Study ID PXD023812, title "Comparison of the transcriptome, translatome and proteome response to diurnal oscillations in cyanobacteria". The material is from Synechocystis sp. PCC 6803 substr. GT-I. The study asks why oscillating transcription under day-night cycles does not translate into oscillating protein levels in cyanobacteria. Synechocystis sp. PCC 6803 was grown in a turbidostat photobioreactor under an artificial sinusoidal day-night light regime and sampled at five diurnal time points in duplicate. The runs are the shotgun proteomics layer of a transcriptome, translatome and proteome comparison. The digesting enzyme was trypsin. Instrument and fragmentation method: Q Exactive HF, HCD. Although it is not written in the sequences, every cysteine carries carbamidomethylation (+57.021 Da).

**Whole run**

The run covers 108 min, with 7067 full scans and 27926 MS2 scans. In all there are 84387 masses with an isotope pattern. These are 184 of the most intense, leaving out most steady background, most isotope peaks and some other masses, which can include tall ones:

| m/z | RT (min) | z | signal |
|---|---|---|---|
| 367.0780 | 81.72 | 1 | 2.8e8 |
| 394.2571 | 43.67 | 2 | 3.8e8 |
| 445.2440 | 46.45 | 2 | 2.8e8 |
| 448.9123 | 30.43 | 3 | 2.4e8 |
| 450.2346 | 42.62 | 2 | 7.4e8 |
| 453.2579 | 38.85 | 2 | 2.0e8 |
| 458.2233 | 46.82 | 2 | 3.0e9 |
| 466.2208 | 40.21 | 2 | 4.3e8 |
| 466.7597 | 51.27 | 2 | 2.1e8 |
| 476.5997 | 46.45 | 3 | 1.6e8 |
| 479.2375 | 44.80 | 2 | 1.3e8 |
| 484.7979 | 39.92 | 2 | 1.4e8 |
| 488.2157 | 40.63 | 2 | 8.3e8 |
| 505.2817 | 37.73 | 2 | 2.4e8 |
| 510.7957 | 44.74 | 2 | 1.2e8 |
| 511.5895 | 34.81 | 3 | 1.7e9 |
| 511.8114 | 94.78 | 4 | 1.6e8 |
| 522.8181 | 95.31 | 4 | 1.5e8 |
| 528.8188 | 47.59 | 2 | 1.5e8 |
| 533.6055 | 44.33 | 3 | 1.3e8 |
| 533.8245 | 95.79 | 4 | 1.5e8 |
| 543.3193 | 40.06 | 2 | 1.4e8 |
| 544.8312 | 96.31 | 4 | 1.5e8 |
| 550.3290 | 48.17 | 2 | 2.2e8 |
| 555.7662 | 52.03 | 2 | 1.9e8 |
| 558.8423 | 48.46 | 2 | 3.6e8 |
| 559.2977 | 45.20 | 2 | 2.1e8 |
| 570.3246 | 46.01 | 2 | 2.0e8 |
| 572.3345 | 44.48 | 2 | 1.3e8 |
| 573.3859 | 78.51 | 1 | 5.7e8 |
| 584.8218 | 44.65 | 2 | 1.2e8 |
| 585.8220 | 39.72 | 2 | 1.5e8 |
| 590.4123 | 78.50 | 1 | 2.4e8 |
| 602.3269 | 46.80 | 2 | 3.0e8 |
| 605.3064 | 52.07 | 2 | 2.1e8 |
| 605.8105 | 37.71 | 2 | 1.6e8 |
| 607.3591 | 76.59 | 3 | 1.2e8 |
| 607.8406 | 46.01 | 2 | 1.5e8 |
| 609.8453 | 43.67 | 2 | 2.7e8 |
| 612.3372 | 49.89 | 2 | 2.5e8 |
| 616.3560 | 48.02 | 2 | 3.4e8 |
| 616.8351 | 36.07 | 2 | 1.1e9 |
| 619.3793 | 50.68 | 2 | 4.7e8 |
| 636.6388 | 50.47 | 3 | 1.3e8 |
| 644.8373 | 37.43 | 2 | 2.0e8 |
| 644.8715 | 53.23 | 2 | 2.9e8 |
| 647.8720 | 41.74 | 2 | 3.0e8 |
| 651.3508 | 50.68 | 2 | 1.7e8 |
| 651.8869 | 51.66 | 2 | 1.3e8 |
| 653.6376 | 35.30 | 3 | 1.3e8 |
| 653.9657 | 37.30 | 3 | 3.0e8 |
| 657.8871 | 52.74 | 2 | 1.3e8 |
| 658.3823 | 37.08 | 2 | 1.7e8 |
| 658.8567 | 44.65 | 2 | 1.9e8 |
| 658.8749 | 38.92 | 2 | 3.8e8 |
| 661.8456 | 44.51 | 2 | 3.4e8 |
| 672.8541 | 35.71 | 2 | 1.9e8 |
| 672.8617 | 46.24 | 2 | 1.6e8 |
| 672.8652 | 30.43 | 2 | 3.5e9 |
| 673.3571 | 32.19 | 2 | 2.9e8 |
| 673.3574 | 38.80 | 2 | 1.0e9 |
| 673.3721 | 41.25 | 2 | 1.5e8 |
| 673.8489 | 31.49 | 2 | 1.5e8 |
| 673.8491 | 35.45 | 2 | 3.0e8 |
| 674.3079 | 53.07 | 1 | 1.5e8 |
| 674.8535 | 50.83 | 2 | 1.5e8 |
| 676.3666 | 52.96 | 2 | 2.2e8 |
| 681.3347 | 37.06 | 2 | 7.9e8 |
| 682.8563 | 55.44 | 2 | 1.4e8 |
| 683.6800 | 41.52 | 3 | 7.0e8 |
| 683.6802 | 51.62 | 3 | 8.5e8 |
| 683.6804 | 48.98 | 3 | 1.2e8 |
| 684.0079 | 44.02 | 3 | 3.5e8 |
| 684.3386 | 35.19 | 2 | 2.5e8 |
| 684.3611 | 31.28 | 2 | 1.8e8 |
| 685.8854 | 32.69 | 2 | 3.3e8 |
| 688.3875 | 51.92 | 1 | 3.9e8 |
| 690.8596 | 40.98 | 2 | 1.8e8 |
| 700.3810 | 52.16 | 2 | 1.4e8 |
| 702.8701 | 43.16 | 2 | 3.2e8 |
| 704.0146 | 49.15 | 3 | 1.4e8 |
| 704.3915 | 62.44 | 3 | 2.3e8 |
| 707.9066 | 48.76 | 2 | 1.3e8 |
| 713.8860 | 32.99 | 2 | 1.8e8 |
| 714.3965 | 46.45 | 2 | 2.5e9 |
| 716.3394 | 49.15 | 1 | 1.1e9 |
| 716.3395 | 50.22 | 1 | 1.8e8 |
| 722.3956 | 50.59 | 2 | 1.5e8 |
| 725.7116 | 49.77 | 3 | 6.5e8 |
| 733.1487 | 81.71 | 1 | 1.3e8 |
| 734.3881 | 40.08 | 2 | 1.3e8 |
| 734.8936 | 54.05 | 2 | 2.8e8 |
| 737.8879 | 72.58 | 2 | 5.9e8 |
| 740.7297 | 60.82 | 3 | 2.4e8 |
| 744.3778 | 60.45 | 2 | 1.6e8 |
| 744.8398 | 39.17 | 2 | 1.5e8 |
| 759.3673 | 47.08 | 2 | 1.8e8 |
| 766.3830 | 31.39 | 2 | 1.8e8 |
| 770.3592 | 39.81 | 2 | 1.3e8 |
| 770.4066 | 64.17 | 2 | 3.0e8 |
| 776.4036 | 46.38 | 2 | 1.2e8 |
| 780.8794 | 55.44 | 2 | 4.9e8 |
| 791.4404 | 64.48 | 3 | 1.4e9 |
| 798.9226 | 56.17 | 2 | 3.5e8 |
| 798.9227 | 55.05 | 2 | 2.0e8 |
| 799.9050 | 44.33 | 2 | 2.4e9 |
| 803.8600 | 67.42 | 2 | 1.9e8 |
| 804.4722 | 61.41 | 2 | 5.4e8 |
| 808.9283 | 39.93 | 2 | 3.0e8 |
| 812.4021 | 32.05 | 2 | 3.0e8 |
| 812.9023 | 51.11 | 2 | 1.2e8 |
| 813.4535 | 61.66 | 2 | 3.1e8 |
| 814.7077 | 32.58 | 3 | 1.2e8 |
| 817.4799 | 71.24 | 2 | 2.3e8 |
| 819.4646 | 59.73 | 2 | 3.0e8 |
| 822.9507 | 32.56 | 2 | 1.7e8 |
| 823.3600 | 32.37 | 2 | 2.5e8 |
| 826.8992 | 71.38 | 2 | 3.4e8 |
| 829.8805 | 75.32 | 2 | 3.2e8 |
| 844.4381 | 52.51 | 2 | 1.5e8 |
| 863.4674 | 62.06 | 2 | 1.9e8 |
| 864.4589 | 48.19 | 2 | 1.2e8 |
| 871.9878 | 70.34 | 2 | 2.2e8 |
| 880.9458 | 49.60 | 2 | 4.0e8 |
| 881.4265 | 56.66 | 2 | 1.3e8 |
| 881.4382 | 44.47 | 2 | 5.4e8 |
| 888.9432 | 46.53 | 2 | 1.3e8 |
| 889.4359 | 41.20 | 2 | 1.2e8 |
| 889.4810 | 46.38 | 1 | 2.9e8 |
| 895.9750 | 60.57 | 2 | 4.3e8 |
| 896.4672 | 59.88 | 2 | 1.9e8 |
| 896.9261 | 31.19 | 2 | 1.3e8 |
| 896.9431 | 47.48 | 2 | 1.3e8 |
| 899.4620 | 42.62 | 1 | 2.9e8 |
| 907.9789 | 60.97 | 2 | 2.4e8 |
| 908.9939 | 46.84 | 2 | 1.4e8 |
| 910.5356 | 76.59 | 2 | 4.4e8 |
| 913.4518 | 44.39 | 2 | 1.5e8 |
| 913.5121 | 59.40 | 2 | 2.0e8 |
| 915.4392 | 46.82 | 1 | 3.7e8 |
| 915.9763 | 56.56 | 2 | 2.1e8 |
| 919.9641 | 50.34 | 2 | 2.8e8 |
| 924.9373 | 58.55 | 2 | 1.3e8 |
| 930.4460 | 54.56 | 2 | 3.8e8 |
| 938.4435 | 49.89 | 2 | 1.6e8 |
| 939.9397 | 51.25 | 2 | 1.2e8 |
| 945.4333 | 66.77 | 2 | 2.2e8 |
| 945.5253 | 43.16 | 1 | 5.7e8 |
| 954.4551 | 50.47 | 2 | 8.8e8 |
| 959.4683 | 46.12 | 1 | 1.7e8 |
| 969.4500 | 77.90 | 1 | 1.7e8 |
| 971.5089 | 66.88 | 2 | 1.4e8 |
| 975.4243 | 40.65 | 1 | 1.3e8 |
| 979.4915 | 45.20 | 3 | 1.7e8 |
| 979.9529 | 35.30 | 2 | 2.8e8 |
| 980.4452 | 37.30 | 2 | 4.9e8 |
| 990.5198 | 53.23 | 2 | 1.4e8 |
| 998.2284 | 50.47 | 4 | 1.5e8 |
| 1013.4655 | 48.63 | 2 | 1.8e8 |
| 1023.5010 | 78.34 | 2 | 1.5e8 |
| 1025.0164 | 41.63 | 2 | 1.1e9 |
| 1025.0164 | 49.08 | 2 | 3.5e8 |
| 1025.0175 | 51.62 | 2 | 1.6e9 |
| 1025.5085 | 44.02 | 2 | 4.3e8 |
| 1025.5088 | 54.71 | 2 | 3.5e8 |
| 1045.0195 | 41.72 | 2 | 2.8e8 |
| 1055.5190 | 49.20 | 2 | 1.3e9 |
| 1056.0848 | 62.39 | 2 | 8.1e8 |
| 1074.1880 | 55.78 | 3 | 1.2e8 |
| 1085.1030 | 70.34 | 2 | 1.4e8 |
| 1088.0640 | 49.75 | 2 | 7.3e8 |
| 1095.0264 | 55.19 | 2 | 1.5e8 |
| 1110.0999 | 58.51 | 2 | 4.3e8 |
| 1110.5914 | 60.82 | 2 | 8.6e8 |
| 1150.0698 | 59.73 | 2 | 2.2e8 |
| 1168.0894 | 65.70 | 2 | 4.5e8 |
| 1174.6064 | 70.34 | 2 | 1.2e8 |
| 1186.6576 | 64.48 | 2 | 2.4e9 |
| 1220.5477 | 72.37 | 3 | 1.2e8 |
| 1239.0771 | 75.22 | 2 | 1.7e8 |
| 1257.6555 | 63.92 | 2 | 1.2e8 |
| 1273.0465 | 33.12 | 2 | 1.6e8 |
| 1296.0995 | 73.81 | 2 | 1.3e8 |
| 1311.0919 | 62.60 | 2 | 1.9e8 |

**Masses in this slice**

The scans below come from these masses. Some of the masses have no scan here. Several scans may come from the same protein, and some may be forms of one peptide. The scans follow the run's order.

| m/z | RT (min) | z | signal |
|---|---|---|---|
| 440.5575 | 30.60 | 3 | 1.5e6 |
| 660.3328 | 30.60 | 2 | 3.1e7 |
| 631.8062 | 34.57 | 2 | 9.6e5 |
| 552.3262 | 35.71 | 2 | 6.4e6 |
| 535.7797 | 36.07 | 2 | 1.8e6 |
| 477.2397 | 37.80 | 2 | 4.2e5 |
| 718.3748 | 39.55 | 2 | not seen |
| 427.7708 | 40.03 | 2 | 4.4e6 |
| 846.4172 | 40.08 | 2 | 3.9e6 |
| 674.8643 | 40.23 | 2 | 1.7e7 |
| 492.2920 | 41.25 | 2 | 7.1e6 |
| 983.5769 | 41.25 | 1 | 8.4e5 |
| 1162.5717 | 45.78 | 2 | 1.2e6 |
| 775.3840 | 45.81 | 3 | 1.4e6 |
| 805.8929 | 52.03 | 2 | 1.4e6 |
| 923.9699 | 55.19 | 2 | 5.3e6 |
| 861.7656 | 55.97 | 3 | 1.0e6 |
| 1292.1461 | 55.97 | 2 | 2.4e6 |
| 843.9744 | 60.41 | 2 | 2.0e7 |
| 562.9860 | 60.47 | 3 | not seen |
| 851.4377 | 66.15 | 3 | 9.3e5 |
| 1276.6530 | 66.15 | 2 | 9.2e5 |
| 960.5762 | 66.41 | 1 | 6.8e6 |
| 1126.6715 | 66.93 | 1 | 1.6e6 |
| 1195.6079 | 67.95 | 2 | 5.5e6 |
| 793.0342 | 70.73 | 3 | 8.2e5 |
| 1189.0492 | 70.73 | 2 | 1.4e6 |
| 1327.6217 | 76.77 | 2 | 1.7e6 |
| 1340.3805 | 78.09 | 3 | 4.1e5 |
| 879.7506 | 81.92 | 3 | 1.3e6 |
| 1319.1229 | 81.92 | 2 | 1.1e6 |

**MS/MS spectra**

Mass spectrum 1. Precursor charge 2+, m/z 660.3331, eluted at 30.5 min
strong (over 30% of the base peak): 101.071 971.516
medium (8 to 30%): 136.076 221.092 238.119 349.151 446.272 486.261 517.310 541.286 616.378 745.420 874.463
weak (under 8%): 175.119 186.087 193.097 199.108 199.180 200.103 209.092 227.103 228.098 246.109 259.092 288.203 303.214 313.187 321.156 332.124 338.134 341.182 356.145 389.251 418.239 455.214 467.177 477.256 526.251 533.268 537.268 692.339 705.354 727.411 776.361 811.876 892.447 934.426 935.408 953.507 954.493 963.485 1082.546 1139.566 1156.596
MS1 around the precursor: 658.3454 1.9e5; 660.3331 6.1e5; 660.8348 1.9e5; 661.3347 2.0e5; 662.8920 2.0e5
Peptide candidates: {"YGQPEEVAGTIR": "high, 99%"}
From: 3-oxoacyl-[acyl-carrier-protein] reductase (fabG, P73574)
Annotated peaks: 101.071 immonium Q, 136.076 immonium Y, 175.119 y_1, 186.087 int GQ, 193.097 a_2, 199.108 int PE-CO, 209.092 int PE-H2O, 221.092 b_2, 227.103 int PE, 259.092 int EE, 288.203 y_2, 321.156 a_3, 332.124 b_3-NH3, 338.134 int PEE-H2O, 349.151 b_3, 356.145 int PEE, 389.251 y_3, 446.272 y_4, 455.214 int PEEV, 477.256 y_9-H2O²⁺, 486.261 y_9²⁺, 517.310 y_5, 526.251 int PEEVA, 541.286 y_10-H2O²⁺, 616.378 y_6, 727.411 y_7-H2O, 745.420 y_7, 874.463 y_8, 953.507 y_9-H2O, 954.493 y_9-NH3, 971.516 y_9, 1082.546 y_10-NH3, 1139.566 y_11-NH3, 1156.596 y_11

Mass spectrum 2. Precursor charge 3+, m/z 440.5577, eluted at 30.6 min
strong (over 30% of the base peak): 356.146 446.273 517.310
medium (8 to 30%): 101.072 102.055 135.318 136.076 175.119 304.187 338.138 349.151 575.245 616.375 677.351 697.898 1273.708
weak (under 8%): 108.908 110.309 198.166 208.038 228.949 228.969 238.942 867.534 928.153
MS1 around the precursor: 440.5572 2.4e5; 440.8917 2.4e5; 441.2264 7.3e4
Same neutral mass as scan 1, in a different charge state and at about the same time. Shared peaks include that scan's b_3, y_1, y_4, y_5 and y_6.
Peptide candidates: {"YGQPEEVAGTIR": "high, 99%"}
From: 3-oxoacyl-[acyl-carrier-protein] reductase (fabG, P73574)
Annotated peaks: 101.072 immonium Q, 102.055 immonium E, 136.076 immonium Y, 175.119 y_1, 338.138 int PEE-H2O, 349.151 b_3, 356.146 int PEE, 446.273 y_4, 517.310 y_5, 575.245 b_5, 616.375 y_6

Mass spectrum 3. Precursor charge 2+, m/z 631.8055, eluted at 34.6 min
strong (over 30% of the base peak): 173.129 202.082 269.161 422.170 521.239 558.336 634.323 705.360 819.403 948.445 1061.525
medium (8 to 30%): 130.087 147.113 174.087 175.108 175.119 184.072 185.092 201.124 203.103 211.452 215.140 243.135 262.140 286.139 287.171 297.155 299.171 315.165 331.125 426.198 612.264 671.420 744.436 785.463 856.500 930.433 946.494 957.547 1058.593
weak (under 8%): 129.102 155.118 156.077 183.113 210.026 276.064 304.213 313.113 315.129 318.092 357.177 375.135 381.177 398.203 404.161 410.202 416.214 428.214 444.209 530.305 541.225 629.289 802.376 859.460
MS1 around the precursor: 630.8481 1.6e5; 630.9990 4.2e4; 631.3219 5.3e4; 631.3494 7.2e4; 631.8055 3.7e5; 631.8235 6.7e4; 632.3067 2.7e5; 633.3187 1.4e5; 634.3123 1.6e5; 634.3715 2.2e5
Peptide candidates: {"GGSLENALVCDK": "high, 99%"}
From: UDP-3-O-acyl-N-acetylglucosamine deacetylase (lpxC, P72988)
Annotated peaks: 129.102 y_1-H2O, 130.087 y_1-NH3, 147.113 y_1, 173.129 int SL-CO, 174.087 a_3, 183.113 int SL-H2O, 184.072 b_3-H2O, 201.124 int SL, 202.082 b_3, 215.140 int LE-CO, 243.135 int LE, 262.140 y_2, 276.064 int CD, 287.171 a_4, 297.155 b_4-H2O, 299.171 int NAL, 315.129 int ENA, 315.165 b_4, 357.177 int LEN, 375.135 int VCD, 404.161 y_3-H2O, 410.202 y_7²⁺, 416.214 a_5, 422.170 y_3, 426.198 b_5-H2O, 428.214 int LENA, 444.209 b_5, 521.239 y_4, 541.225 b_6-NH3, 612.264 b_7-NH3, 629.289 b_7, 634.323 y_5, 705.360 y_6, 802.376 y_7-NH3, 819.403 y_7, 930.433 y_8-H2O, 948.445 y_8, 1061.525 y_9
Probable second peptide in the scan: TTTTANLGAALAR (2+), giving 175.119 y_1, 203.103 b_2, 558.336 y_6, 671.420 y_7, 785.463 y_8, 856.500 y_9, 957.547 y_10, 1058.593 y_11

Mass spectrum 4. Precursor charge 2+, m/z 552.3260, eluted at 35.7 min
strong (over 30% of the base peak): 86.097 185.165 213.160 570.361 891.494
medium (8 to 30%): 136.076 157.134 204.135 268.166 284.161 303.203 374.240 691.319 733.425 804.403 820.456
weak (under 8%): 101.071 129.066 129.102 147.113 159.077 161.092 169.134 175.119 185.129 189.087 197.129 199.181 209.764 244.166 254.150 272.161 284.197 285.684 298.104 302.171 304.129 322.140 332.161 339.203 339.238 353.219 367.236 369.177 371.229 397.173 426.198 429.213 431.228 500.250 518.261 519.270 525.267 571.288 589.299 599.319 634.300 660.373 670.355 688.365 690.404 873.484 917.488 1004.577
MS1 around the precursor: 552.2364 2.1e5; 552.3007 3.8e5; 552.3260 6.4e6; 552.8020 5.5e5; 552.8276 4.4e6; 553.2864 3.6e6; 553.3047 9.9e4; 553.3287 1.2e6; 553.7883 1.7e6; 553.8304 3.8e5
Peptide candidates: {"VLASYPVAVGK": "high, 99%"}
From: Slr0769 protein (slr0769, Q55604)
Annotated peaks: 86.097 immonium L/I, 129.102 y_1-H2O, 136.076 immonium Y, 147.113 y_1, 157.134 int LA-CO, 159.077 int AS, 169.134 int PV-CO, 185.129 int LA, 185.165 a_2, 197.129 int PV, 204.135 y_2, 213.160 b_2, 254.150 int LAS-H2O, 268.166 int PVA, 272.161 int LAS, 284.197 b_3, 285.684 y_6²⁺, 303.203 y_3, 304.129 int ASY-H2O, 322.140 int ASY, 353.219 b_4-H2O, 367.236 int PVAV, 371.229 b_4, 374.240 y_4, 431.228 int YPVA, 570.361 y_6, 733.425 y_7, 820.456 y_8, 873.484 y_9-H2O, 891.494 y_9, 1004.577 y_10

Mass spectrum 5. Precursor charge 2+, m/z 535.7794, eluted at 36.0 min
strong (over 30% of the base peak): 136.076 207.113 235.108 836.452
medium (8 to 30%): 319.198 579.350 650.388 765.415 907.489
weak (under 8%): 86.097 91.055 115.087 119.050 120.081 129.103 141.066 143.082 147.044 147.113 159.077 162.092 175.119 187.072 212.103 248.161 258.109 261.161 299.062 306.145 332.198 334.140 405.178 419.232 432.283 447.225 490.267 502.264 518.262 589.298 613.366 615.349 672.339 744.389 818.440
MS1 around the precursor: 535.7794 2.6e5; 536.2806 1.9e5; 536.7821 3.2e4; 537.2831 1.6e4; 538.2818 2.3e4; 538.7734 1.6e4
Peptide candidates: {"YAAN[Deamidated]AFLATK": "high, 99%"}
From: UDP-glucose 6-dehydrogenase (slr1299, P72834)
Annotated peaks: 86.097 immonium L/I, 115.087 int AA-CO, 120.081 immonium F, 129.103 y_1-H2O, 136.076 immonium Y, 143.082 int AA, 147.113 y_1, 159.077 int AN[Deamidated]-CO, 187.072 int AN[Deamidated], 207.113 a_2, 235.108 b_2, 248.161 y_2, 258.109 int AAN[Deamidated], 261.161 int FL, 306.145 b_3, 319.198 y_3, 332.198 int AFL, 334.140 int N[Deamidated]AF, 405.178 int AN[Deamidated]AF, 432.283 y_4, 447.225 int N[Deamidated]AFL, 579.350 y_5, 650.388 y_6, 765.415 y_7, 818.440 y_8-H2O, 836.452 y_8, 907.489 y_9

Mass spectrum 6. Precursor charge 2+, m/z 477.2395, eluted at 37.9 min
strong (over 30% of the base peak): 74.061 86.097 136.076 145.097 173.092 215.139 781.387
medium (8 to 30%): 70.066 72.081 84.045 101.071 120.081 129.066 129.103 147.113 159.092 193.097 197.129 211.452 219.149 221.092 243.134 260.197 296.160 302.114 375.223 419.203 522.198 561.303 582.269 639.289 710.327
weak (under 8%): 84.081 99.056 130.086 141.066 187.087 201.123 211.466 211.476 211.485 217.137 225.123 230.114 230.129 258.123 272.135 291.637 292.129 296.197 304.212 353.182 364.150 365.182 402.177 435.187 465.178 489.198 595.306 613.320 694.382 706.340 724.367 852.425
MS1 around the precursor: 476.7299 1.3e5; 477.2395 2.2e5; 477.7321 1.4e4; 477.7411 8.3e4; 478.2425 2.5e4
Peptide candidates: {"TAGYWDLK": "high, 99%"}
From: DNA topoisomerase 1 (topA, P73810)
Annotated peaks: 74.061 a_1, 84.081 immonium K-NH3, 86.097 immonium L/I, 101.071 int AG-CO, 129.066 int AG, 129.103 y_1-H2O, 130.086 y_1-NH3, 136.076 immonium Y, 145.097 a_2, 147.113 y_1, 159.092 immonium W, 173.092 b_2, 193.097 int GY-CO, 221.092 int GY, 230.114 b_3, 260.197 y_2, 292.129 int AGY, 302.114 int WD, 375.223 y_3, 465.178 int YWD, 522.198 int GYWD, 561.303 y_4, 724.367 y_5, 781.387 y_6, 852.425 y_7

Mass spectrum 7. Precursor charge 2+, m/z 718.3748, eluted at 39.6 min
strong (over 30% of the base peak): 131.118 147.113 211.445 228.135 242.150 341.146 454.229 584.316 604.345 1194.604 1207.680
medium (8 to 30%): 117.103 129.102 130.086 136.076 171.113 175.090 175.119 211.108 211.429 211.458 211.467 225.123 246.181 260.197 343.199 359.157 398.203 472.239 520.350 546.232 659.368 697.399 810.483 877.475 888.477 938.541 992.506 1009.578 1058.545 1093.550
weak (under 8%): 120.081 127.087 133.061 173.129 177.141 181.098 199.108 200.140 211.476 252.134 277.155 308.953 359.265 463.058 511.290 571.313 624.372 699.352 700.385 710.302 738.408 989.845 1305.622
Peptide candidates: {"IQTTDNQN[Deamidated]FIIK": "low, 50%", "IQTTDN[Deamidated]QNFIIK": "low, 40%", "IQTTDNQ[Deamidated]NFIIK": "very low, 10%"}
From: Sll0283 protein (sll0283, Q55913)
Annotated peaks for the first candidate: 120.081 immonium F, 129.102 y_1-H2O, 130.086 y_1-NH3, 147.113 y_1, 225.123 b_2-NH3, 242.150 b_2, 260.197 y_2, 343.199 b_3, 520.350 y_4, 877.475 y_7, 992.506 y_8, 1093.550 y_9, 1194.604 y_10, 1305.622 y_11-NH3

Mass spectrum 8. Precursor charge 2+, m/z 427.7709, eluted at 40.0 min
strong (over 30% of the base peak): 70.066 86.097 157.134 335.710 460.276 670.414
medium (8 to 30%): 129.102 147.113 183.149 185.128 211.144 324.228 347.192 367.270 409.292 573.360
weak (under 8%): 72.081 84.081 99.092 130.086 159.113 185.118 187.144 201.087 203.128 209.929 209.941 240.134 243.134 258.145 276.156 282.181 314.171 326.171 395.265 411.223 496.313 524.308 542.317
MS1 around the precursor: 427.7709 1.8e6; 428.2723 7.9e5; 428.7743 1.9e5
Peptide candidates: {"ALPLLAEK": "high, 99%"}
From: DNA topoisomerase 1 (topA, P73810)
Annotated peaks: 70.066 immonium P, 84.081 immonium K-NH3, 86.097 immonium L/I, 129.102 y_1-H2O, 130.086 y_1-NH3, 147.113 y_1, 157.134 a_2, 183.149 int LP-CO, 185.128 b_2, 201.087 int AE, 211.144 int LP, 258.145 y_2-H2O, 276.156 y_2, 282.181 b_3, 314.171 int LAE, 324.228 int LPL, 335.710 y_6²⁺, 347.192 y_3, 367.270 a_4, 395.265 b_4, 460.276 y_4, 524.308 int PLLAE, 573.360 y_5, 670.414 y_6

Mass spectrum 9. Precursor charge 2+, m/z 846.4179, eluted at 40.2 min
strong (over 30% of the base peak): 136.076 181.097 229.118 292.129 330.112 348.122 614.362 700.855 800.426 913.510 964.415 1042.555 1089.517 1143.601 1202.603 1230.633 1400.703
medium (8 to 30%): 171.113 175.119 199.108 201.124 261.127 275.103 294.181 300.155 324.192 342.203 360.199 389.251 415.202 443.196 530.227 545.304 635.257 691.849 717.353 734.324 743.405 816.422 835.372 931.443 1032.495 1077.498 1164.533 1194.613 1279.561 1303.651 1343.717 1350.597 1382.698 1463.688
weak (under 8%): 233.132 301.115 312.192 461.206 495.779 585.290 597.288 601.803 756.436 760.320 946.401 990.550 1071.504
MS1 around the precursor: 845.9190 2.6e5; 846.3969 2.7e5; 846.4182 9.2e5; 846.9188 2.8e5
Peptide candidates: {"EAM[Oxidation]LSTELGEPGATIR isolated at M+1": "high, 99%"}
From: UDP-3-O-acyl-N-acetylglucosamine deacetylase (lpxC, P72988)
Annotated peaks: 175.119 y_1, 300.155 int ELG, 330.112 b_3-H2O, 348.122 b_3, 389.251 y_3, 443.196 b_4-H2O, 461.206 b_4, 530.227 b_5-H2O, 585.290 b_6-CH4SO, 614.362 y_6, 743.405 y_7, 760.320 b_7-H2O, 800.426 y_8, 913.510 y_9, 1042.555 y_10, 1143.601 y_11, 1230.633 y_12, 1343.717 y_13

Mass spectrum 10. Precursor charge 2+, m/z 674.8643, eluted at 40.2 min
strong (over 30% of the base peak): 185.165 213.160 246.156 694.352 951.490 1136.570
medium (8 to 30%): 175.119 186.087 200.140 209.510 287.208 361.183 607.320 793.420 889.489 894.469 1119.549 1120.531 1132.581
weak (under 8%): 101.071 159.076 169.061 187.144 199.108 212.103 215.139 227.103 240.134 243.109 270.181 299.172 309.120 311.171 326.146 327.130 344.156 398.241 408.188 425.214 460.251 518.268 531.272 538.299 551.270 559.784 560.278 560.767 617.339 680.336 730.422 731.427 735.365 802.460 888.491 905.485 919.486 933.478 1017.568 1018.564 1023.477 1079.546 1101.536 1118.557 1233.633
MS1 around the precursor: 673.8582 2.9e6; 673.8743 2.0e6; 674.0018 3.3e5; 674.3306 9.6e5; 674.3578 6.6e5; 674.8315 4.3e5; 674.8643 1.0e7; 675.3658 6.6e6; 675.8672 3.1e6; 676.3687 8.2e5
Peptide candidates: {"VIGQGTVSFVDAR": "high, 99%"}
From: Cyanophycinase (cphB, P73832)
Annotated peaks: 101.071 immonium Q, 159.076 int GT, 175.119 y_1, 185.165 a_2, 186.087 int GQ, 213.160 b_2, 243.109 int GQG, 246.156 y_2, 270.181 b_3, 299.172 int IGQ, 344.156 y_3-NH3, 361.183 y_3, 398.241 b_4, 460.251 y_4, 531.272 y_10-H2O²⁺, 538.299 b_6-H2O, 559.784 y_11-H2O²⁺, 560.278 y_11-NH3²⁺, 607.320 y_5, 694.352 y_6, 793.420 y_7, 894.469 y_8, 933.478 y_9-H2O, 951.490 y_9, 1079.546 y_10, 1118.557 y_11-H2O, 1119.549 y_11-NH3, 1136.570 y_11

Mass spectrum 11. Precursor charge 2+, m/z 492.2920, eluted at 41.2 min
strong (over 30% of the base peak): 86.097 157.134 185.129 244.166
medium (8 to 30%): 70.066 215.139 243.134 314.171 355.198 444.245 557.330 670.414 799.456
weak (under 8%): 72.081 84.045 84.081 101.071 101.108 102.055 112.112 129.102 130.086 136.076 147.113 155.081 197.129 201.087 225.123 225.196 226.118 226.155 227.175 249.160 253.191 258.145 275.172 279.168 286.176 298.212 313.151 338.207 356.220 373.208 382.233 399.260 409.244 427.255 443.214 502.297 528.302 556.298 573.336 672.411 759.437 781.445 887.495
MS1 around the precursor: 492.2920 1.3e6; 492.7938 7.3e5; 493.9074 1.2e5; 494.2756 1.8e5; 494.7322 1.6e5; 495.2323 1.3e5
Peptide candidates: {"ALELLAEPK": "high, 99%"}
From: DNA topoisomerase 1 (topA, P73810)
Annotated peaks: 70.066 immonium P, 84.045 immonium E-H2O, 84.081 immonium K-NH3, 86.097 immonium L/I, 101.108 immonium K, 102.055 immonium E, 129.102 y_1-H2O, 130.086 y_1-NH3, 147.113 y_1, 157.134 a_2, 185.129 b_2, 201.087 int AE, 215.139 int LE-CO, 225.123 int LE-H2O, 226.155 y_2-H2O, 227.175 int LL, 243.134 int LE, 244.166 y_2, 279.168 y_5²⁺, 286.176 a_3, 298.212 int LLA, 314.171 b_3, 338.207 int LEL-H2O, 355.198 y_3-H2O, 356.220 int LEL, 373.208 y_3, 399.260 a_4, 409.244 b_4-H2O, 427.255 b_4, 444.245 y_4, 557.330 y_5, 670.414 y_6, 781.445 y_7-H2O, 799.456 y_7

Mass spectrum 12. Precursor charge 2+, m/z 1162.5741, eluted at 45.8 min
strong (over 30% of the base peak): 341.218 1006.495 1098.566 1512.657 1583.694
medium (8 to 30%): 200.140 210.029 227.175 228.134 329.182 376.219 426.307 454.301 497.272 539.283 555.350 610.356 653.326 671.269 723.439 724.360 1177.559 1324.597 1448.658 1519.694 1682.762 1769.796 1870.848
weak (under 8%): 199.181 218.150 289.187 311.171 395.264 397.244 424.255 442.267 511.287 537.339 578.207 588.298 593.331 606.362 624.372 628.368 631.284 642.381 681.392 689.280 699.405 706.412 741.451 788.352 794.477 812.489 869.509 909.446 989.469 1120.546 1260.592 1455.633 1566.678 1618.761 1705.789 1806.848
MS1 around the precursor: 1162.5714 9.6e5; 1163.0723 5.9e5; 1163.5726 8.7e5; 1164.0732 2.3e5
Peptide candidates: {"IINITSVAGMM[Oxidation]GNPGQANYSAAK": "high, 98%"}
From: 3-oxoacyl-[acyl-carrier-protein] reductase (fabG, P73574)
Annotated peaks: 199.181 a_2, 200.140 y_2-H2O, 218.150 y_2, 227.175 b_2, 228.134 int IN, 289.187 y_3, 311.171 int NIT-H2O, 329.182 int NIT, 341.218 b_3, 376.219 y_4, 426.307 a_4, 442.267 int INIT, 454.301 b_4, 537.339 b_5-H2O, 539.283 y_5, 555.350 b_5, 624.372 b_6-H2O, 631.284 int PGQANY, 642.381 b_6, 653.326 y_6, 723.439 b_7-H2O, 724.360 y_7, 741.451 b_7, 794.477 b_8-H2O, 812.489 b_8, 869.509 b_9, 909.446 y_9, 989.469 y_10-NH3, 1006.495 y_10, 1120.546 y_11, 1177.559 y_12, 1260.592 y_13-CH4SO, 1324.597 y_13, 1448.658 y_15-CH4SO, 1455.633 y_14, 1512.657 y_15, 1519.694 y_16-CH4SO, 1566.678 y_16-NH3, 1583.694 y_16, 1618.761 y_17-CH4SO, 1682.762 y_17, 1705.789 y_18-CH4SO, 1769.796 y_18, 1806.848 y_19-CH4SO, 1870.848 y_19

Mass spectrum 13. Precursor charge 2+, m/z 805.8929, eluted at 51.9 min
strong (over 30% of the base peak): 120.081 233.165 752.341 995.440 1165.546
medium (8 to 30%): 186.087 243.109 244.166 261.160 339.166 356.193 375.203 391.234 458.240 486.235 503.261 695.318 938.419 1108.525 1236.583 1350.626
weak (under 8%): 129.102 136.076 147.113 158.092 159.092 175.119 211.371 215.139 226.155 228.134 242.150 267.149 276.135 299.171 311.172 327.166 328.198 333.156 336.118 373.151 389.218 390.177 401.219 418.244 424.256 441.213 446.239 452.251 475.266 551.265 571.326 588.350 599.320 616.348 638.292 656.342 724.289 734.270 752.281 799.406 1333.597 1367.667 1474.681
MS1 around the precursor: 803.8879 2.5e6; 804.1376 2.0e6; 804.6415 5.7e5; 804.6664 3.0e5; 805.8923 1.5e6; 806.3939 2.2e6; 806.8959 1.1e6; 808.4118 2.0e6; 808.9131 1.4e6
Peptide candidates: {"FLNAGIGWGGSCFPK": "high, 99%"}
From: UDP-glucose 6-dehydrogenase (slr1299, P72834)
Annotated peaks: 120.081 immonium F, 129.102 y_1-H2O, 147.113 y_1, 158.092 int NA-CO, 159.092 immonium W, 186.087 int NA, 226.155 y_2-H2O, 228.134 int LN, 233.165 a_2, 242.150 int AGI, 243.109 int NAG, 244.166 y_2, 261.160 b_2, 299.171 int LNA, 356.193 int LNAG, 375.203 b_3, 391.234 y_3, 418.244 a_4, 446.239 b_4, 475.266 a_5, 486.235 b_5-NH3, 503.261 b_5, 551.265 y_4, 588.350 a_6, 599.320 b_6-NH3, 616.348 b_6, 638.292 y_5, 656.342 b_7-NH3, 695.318 y_6, 752.341 y_7, 938.419 y_8, 995.440 y_9, 1108.525 y_10, 1165.546 y_11, 1236.583 y_12, 1333.597 y_13-NH3, 1350.626 y_13

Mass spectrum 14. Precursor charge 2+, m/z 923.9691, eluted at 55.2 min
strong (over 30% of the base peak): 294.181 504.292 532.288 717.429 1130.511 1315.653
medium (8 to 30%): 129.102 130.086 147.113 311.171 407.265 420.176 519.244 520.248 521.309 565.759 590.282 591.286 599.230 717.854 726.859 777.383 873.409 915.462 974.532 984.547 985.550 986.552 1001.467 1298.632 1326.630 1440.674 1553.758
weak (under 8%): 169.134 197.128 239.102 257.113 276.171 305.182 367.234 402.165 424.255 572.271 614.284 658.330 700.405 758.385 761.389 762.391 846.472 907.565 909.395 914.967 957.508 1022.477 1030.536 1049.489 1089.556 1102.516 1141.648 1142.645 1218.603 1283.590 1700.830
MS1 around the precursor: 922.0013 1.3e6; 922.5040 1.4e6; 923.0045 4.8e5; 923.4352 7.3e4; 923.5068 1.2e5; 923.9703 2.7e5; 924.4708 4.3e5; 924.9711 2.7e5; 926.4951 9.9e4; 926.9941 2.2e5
Peptide candidates: {"[Gln->pyro-Glu]-QLGLHPEDQEPVNLFK": "high, 99%"}
From: DNA topoisomerase 1 (topA, P73810)
Annotated peaks: 129.102 y_1-H2O, 130.086 y_1-NH3, 147.113 y_1, 197.128 a_2, 276.171 y_2-H2O, 294.181 y_2, 311.171 int PVN, 407.265 y_3, 424.255 int PVNL, 504.292 a_5, 521.309 y_4, 532.288 b_5, 565.759 b_10²⁺, 599.230 int PEDQE, 614.284 b_11²⁺, 658.330 y_11²⁺, 700.405 y_6-NH3, 717.429 y_6, 717.854 y_12-H2O²⁺, 726.859 y_12²⁺, 758.385 b_7, 777.383 b_14²⁺, 846.472 y_7, 873.409 b_8, 914.967 precursor-H2O²⁺, 915.462 precursor-NH3²⁺, 957.508 y_8-NH3, 974.532 y_8, 1001.467 b_9, 1089.556 y_9, 1102.516 a_10, 1130.511 b_10, 1218.603 y_10, 1298.632 y_11-NH3, 1315.653 y_11, 1326.630 b_12, 1440.674 b_13, 1553.758 b_14, 1700.830 b_15

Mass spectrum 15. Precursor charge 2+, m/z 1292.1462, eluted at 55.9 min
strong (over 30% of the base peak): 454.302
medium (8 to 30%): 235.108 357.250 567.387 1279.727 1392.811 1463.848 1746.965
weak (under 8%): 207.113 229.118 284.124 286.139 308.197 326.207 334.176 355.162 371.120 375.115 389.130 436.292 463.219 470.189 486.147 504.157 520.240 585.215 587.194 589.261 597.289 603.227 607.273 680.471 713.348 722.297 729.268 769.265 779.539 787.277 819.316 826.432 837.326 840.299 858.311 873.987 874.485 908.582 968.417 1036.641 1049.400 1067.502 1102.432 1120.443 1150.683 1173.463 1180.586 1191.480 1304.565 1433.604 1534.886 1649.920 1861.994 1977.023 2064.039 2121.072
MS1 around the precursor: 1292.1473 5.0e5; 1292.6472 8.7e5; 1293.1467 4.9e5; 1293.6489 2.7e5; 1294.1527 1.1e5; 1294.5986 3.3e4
Peptide candidates: {"AYVEGSDDPDAALENQEVILPPLK": "high, 99%"}
From: DNA topoisomerase 1 (topA, P73810)
Annotated peaks: 207.113 a_2, 229.118 int VE, 235.108 b_2, 284.124 int PDA, 286.139 int VEG, 308.197 int LPP, 334.176 b_3, 355.162 int PDAA, 357.250 y_3, 375.115 int GSDD, 389.130 int EGSD, 436.292 y_4-H2O, 454.302 y_4, 463.219 b_4, 520.240 b_5, 567.387 y_5, 589.261 b_6-H2O, 597.289 int PDAALE, 607.273 b_6, 680.471 y_6, 722.297 b_7, 779.539 y_7, 819.316 b_8-H2O, 837.326 b_8, 873.987 y_16²⁺, 874.485 y_16²⁺ isotope, 908.582 y_8, 1036.641 y_9, 1049.400 b_10, 1102.432 b_11-H2O, 1120.443 b_11, 1150.683 y_10, 1173.463 b_12-H2O, 1191.480 b_12, 1279.727 y_11, 1304.565 b_13, 1392.811 y_12, 1433.604 b_14, 1463.848 y_13, 1534.886 y_14, 1649.920 y_15, 1746.965 y_16, 1861.994 y_17, 1977.023 y_18, 2064.039 y_19, 2121.072 y_20

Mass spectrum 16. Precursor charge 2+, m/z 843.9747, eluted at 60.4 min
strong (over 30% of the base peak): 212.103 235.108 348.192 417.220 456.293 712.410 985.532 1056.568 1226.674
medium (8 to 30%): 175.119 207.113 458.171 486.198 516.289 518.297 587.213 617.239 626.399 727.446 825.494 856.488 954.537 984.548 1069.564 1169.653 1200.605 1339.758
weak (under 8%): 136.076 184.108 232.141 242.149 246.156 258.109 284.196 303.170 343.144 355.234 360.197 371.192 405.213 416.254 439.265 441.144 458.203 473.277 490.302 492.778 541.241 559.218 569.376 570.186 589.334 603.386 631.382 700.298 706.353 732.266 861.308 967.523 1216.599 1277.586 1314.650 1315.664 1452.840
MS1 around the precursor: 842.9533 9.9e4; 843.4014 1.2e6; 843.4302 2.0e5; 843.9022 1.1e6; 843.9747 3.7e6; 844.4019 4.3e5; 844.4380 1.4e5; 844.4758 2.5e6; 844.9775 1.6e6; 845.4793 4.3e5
Peptide candidates: {"AYLLGLAEETGIPLAR": "high, 99%"}
From: Serine esterase (sll1284, P73192)
Annotated peaks: 136.076 immonium Y, 175.119 y_1, 207.113 a_2, 235.108 b_2, 242.149 int GLA, 246.156 y_2, 284.196 int LLG, 348.192 b_3, 355.234 int LGLA, 371.192 int GLAE, 439.265 y_4-NH3, 456.293 y_4, 490.302 a_5, 518.297 b_5, 569.376 y_5, 603.386 a_6, 626.399 y_6, 631.382 b_6, 727.446 y_7, 856.488 y_8, 967.523 y_9-H2O, 985.532 y_9, 1056.568 y_10, 1169.653 y_11, 1226.674 y_12, 1339.758 y_13, 1452.840 y_14

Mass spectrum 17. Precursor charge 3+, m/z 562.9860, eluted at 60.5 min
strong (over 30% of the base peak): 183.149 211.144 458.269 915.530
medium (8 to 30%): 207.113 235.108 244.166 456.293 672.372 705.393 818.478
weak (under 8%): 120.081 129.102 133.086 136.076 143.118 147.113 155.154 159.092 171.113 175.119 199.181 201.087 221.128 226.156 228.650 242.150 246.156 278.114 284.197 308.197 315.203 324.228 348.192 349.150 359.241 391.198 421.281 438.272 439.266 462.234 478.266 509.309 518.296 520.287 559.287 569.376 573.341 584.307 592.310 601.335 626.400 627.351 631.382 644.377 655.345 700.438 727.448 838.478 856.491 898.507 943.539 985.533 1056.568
Same neutral mass as scan 16, at another charge and at about the same time. Shared peaks include that scan's y_2, y_4, y_5, y_6, y_7, y_8, y_9 and y_10.
Peptide candidates: {"AYLLGLAEETGIPLAR": "high, 99%"}
From: Serine esterase (sll1284, P73192)
Annotated peaks: 136.076 immonium Y, 175.119 y_1, 207.113 a_2, 228.650 y_4²⁺, 235.108 b_2, 242.150 int GLA, 246.156 y_2, 284.197 int LLG, 324.228 int IPL, 348.192 b_3, 359.241 y_3, 439.266 y_4-NH3, 456.293 y_4, 518.296 b_5, 569.376 y_5, 626.400 y_6, 631.382 b_6, 727.448 y_7, 838.478 y_8-H2O, 856.491 y_8, 985.533 y_9, 1056.568 y_10

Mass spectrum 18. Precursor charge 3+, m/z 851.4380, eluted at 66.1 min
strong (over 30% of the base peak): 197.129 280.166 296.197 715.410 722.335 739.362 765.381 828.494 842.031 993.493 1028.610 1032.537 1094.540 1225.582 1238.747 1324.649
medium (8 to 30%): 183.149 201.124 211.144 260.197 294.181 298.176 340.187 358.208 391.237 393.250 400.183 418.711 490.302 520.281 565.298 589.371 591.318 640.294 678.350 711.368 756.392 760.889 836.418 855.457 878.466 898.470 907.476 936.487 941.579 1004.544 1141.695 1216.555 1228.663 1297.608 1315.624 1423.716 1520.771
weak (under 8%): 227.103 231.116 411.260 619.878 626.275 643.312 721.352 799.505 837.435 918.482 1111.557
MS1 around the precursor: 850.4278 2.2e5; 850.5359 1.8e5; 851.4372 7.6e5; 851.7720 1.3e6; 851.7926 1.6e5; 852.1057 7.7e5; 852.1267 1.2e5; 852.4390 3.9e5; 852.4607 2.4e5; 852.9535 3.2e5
Peptide candidates: {"VGENPELPPVPVVMTDLSSAEMIK": "high, 99%"}
From: UDP-glucose 6-dehydrogenase (slr1299, P72834)
Annotated peaks: 183.149 int LP-CO, 197.129 int PV, 201.124 int LS, 211.144 int LP, 227.103 int PE, 231.116 int VM, 260.197 y_2, 294.181 int PPV, 296.197 int VPV, 340.187 int PEL, 391.237 y_3, 393.250 int PVPV, 400.183 b_4, 490.302 int PPVPV, 520.281 y_4, 589.371 int PPVPVV, 591.318 y_5, 626.275 b_6, 643.312 int PVVMTD, 678.350 y_6, 711.368 a_7, 721.352 b_7-H2O, 722.335 b_7-NH3, 739.362 b_7, 756.392 y_21³⁺, 760.889 y_14²⁺, 765.381 y_7, 836.418 b_8, 878.466 y_8, 898.470 y_17-H2O²⁺, 907.476 y_17²⁺, 993.493 y_9, 1004.544 a_10, 1032.537 b_10, 1094.540 y_10, 1225.582 y_11, 1228.663 b_12, 1324.649 y_12, 1423.716 y_13, 1520.771 y_14

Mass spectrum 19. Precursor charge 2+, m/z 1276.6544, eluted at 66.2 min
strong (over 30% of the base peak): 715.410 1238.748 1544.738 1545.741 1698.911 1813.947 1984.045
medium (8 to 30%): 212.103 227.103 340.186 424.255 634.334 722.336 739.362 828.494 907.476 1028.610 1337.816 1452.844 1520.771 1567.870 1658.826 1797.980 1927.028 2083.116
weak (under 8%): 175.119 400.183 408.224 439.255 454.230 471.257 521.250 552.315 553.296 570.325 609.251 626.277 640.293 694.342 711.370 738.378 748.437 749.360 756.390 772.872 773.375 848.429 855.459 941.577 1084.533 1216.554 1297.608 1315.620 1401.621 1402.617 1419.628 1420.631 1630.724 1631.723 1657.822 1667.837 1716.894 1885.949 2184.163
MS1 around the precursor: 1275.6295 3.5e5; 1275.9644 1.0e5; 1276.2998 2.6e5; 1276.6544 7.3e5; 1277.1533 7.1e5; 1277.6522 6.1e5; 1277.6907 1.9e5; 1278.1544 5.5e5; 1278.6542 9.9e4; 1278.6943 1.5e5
The same neutral mass as scan 18, in a different charge state and at about the same time. Recurring here: scan 18's b_4, b_6, b_7, y_14 and y_17²⁺.
Peptide candidates: {"VGENPELPPVPVVMTDLSSAEMIK": "low, 60%"}
From: UDP-glucose 6-dehydrogenase (slr1299, P72834), if the peptide is right
Annotated peaks: 400.183 b_4, 454.230 int NPEL, 609.251 b_6-NH3, 626.277 b_6, 711.370 a_7, 722.336 b_7-NH3, 739.362 b_7, 907.476 y_17²⁺, 1520.771 y_14, 1657.822 b_16-NH3, 1658.826 b_16-NH3 isotope, 1716.894 y_16, 1813.947 y_17, 1927.028 y_18
Probable second peptide in the scan: LPEANSAEFETETPNPVINLLPEQQDVVDLGGTMR (3+), giving 175.119 y_1, 340.186 b_3, 521.250 y_5, 634.334 y_6, 749.360 y_7, 848.429 y_8, 1419.628 b_13, 1544.738 y_14, 1630.724 b_15

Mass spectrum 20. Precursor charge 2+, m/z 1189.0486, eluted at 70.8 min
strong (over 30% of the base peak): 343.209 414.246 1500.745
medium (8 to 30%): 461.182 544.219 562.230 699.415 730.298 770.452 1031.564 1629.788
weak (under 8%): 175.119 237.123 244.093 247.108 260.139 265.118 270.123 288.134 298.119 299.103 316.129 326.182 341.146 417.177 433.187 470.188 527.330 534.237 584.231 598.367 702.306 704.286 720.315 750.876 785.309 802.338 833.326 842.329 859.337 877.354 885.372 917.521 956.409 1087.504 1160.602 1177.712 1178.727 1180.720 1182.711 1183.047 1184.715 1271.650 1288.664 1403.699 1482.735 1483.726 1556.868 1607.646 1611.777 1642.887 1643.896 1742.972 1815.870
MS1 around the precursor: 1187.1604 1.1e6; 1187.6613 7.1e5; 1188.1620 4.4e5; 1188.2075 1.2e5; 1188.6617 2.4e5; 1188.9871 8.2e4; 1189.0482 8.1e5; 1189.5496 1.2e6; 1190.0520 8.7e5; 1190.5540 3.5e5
Peptide candidates: {"[Gln->pyro-Glu]-QWYTWEPDQENFATAIAPAR": "high, 99%"}
From: UDP-3-O-acyl-N-acetylglucosamine deacetylase (lpxC, P72988)
Annotated peaks: 175.119 y_1, 237.123 int YT-CO, 244.093 int DQ, 247.108 int YT-H2O, 260.139 int TW-CO, 265.118 int YT, 270.123 a_2, 288.134 int TW, 298.119 b_2, 316.129 int WE, 326.182 y_3-NH3, 341.146 int PDQ, 343.209 y_3, 414.246 y_4, 417.177 int TWE, 433.187 a_3, 461.182 b_3, 470.188 int EPDQ, 527.330 y_5, 534.237 a_4, 544.219 b_4-H2O, 562.230 b_4, 584.231 int PDQEN, 598.367 y_6, 699.415 y_7, 730.298 b_5-H2O, 750.876 y_14²⁺, 770.452 y_8, 859.337 b_6-H2O, 877.354 b_6, 917.521 y_9, 1031.564 y_10, 1160.602 y_11, 1271.650 y_12-NH3, 1288.664 y_12, 1403.699 y_13, 1482.735 y_14-H2O, 1483.726 y_14-NH3, 1500.745 y_14, 1607.646 b_12, 1611.777 y_15-H2O, 1629.788 y_15, 1815.870 y_16

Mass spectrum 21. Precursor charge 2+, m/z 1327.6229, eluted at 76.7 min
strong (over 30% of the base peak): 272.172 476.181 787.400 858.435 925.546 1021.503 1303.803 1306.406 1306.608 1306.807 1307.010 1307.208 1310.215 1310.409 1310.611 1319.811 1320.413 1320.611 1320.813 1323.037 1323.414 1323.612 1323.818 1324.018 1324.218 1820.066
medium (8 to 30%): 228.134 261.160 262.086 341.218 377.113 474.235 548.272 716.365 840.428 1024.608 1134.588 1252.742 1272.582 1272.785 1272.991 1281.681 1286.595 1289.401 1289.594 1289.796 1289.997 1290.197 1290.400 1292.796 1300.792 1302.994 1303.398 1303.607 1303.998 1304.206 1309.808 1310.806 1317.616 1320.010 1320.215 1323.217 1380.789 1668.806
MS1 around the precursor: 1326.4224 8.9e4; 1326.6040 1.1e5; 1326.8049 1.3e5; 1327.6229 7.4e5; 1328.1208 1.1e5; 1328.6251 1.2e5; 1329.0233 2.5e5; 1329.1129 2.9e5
Peptide candidates: {"FLATDPAAAYITGQTFNVDGGM[Oxidation]VMF isolated at M+1": "low, 60%", "FLATDPAAAYITGQTFNVDGGMVM[Oxidation]F isolated at M+1": "very low, 25%"}
From: 3-oxoacyl-[acyl-carrier-protein] reductase (fabG, P73574)
Annotated peaks for the first candidate: 261.160 b_2, 548.272 b_5, 716.365 b_7, 787.400 b_8, 840.428 b_9-H2O, 858.435 b_9, 1021.503 b_10, 1134.588 b_11, 1668.806 b_16

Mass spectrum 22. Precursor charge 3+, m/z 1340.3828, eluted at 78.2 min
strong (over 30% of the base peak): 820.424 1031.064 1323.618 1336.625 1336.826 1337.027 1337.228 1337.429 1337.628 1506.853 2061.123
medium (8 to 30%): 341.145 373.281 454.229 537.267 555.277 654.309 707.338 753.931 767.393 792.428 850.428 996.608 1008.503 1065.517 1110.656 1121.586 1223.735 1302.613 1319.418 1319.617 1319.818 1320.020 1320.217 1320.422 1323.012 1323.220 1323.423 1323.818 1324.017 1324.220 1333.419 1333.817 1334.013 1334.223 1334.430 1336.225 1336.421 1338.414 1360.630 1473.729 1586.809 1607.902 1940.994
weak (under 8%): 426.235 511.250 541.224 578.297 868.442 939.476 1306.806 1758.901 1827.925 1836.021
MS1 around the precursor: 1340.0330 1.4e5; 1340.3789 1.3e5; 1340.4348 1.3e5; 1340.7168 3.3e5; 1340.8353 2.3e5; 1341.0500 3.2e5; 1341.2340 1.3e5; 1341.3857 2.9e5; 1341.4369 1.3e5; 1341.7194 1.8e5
Peptide candidates: {"FGPYIEIPQGEEIITASIPQDLTPADLNPEQVAVLLK": "fairly high, 90%"}
From: DNA topoisomerase 1 (topA, P73810)
Annotated peaks: 341.145 int PQD, 373.281 y_3, 426.235 int SIPQ, 454.229 int IPQD, 511.250 int PADLN, 541.224 int PQGEE, 555.277 int PQDLT, 578.297 b_5, 654.309 int PQGEEI, 707.338 b_6, 753.931 y_14²⁺, 792.428 a_7, 820.424 b_7, 996.608 y_9, 1031.064 y_19²⁺, 1110.656 y_10, 1223.735 y_11, 1360.630 b_12, 1473.729 b_13, 1506.853 y_14, 1586.809 b_14, 1607.902 y_15, 1758.901 b_16, 1827.925 b_17-H2O, 1836.021 y_17, 1940.994 b_18-H2O, 2061.123 y_19

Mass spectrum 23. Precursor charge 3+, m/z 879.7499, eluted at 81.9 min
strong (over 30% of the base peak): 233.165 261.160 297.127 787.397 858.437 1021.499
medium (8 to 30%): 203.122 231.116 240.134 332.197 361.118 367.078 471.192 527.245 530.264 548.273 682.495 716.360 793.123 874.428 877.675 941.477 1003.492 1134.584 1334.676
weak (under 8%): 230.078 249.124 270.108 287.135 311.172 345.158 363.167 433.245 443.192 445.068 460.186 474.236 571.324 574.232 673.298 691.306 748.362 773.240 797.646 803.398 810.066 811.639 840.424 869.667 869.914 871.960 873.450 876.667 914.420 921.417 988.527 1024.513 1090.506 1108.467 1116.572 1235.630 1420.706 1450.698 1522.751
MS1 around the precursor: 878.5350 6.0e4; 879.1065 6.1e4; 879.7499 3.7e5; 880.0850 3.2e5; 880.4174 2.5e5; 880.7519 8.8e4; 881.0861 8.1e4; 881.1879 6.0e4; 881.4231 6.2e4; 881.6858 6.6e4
Peptide candidates: {"FLATDPAAAYITGQTFNVDGGMVMF": "high, 99%"}
From: 3-oxoacyl-[acyl-carrier-protein] reductase (fabG, P73574)
Annotated peaks: 203.122 int MV-CO, 230.078 int DGG, 231.116 int MV, 233.165 a_2, 240.134 int PAA, 249.124 int TF, 261.160 b_2, 287.135 int TGQ, 297.127 y_2, 311.172 int PAAA, 332.197 b_3, 345.158 int GGMV, 361.118 int DGGM, 363.167 int TFN, 433.245 b_4, 474.236 int PAAAY, 530.264 b_5-H2O, 548.273 b_5, 716.360 b_7, 787.397 b_8, 840.424 b_9-H2O, 858.437 b_9, 1003.492 b_10-H2O, 1021.499 b_10, 1116.572 b_11-H2O, 1134.584 b_11, 1235.630 b_12, 1420.706 b_14

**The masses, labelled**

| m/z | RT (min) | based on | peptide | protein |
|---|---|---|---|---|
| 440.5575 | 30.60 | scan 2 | YGQPEEVAGTIR | fabG |
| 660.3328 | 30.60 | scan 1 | YGQPEEVAGTIR | fabG |
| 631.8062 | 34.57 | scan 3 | GGSLENALVCDK | lpxC |
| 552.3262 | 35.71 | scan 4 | VLASYPVAVGK | Slr0769 protein (Q55604) |
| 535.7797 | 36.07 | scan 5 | YAAN[Deamidated]AFLATK | UDP-glucose 6-dehydrogenase (P72834) |
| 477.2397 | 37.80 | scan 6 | TAGYWDLK | topA |
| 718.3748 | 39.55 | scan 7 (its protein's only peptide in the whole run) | IQTTDNQN[Deamidated]FIIK (site uncertain) | Sll0283 protein (Q55913) (rests on one peptide) |
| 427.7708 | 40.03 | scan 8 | ALPLLAEK | topA |
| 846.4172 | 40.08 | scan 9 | EAM[Oxidation]LSTELGEPGATIR isolated at M+1 | lpxC |
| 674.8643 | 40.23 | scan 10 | VIGQGTVSFVDAR | cphB |
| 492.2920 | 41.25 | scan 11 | ALELLAEPK | topA |
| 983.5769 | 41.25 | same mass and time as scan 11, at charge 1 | ALELLAEPK | topA |
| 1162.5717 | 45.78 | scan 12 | IINITSVAGMM[Oxidation]GNPGQANYSAAK | fabG |
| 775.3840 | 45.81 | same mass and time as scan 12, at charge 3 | IINITSVAGMM[Oxidation]GNPGQANYSAAK | fabG |
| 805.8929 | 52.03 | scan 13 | FLNAGIGWGGSCFPK | UDP-glucose 6-dehydrogenase (P72834) |
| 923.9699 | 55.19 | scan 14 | [Gln->pyro-Glu]-QLGLHPEDQEPVNLFK | topA |
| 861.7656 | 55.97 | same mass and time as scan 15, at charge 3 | AYVEGSDDPDAALENQEVILPPLK | topA |
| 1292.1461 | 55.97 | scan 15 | AYVEGSDDPDAALENQEVILPPLK | topA |
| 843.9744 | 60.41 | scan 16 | AYLLGLAEETGIPLAR | Serine esterase (P73192) |
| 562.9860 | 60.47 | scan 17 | AYLLGLAEETGIPLAR | Serine esterase (P73192) |
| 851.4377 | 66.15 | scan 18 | VGENPELPPVPVVMTDLSSAEMIK | UDP-glucose 6-dehydrogenase (P72834) |
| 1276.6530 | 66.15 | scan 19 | VGENPELPPVPVVMTDLSSAEMIK (uncertain) | UDP-glucose 6-dehydrogenase (P72834), if the peptide is right |
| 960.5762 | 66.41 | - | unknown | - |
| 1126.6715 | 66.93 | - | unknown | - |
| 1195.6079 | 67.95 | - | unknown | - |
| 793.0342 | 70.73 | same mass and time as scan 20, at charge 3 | [Gln->pyro-Glu]-QWYTWEPDQENFATAIAPAR | lpxC |
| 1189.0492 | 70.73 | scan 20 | [Gln->pyro-Glu]-QWYTWEPDQENFATAIAPAR | lpxC |
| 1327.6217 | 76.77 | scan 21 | FLATDPAAAYITGQTFNVDGGM[Oxidation]VMF isolated at M+1 (site uncertain) | fabG |
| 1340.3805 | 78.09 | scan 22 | FGPYIEIPQGEEIITASIPQDLTPADLNPEQVAVLLK | topA |
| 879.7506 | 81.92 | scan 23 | FLATDPAAAYITGQTFNVDGGMVMF | fabG |
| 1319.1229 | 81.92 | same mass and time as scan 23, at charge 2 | FLATDPAAAYITGQTFNVDGGMVMF | fabG |

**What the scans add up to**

- Scans 1, 2, 12, 21 and 23: 3 peptides of 3-oxoacyl-[acyl-carrier-protein] reductase (fabG, P73574). These scans cover residues 138-160 and 211-247 of its 247 residues.
- Scans 3, 9 and 20: 3 peptides of UDP-3-O-acyl-N-acetylglucosamine deacetylase (lpxC, P72988). These scans cover residues 57-72, 168-187 and 206-217 of its 276 residues.
- Scans 5, 13 and 18: 3 peptides of UDP-glucose 6-dehydrogenase (slr1299, P72834). These scans cover residues 203-236 and 271-285 of its 453 residues. Scan 19 may belong here too.
- Scans 6, 8, 11, 14, 15 and 22: 6 peptides of DNA topoisomerase 1 (topA, P73810). These scans cover residues 199-206, 439-462, 615-651, 771-779, 790-805 and 835-842 of its 898 residues.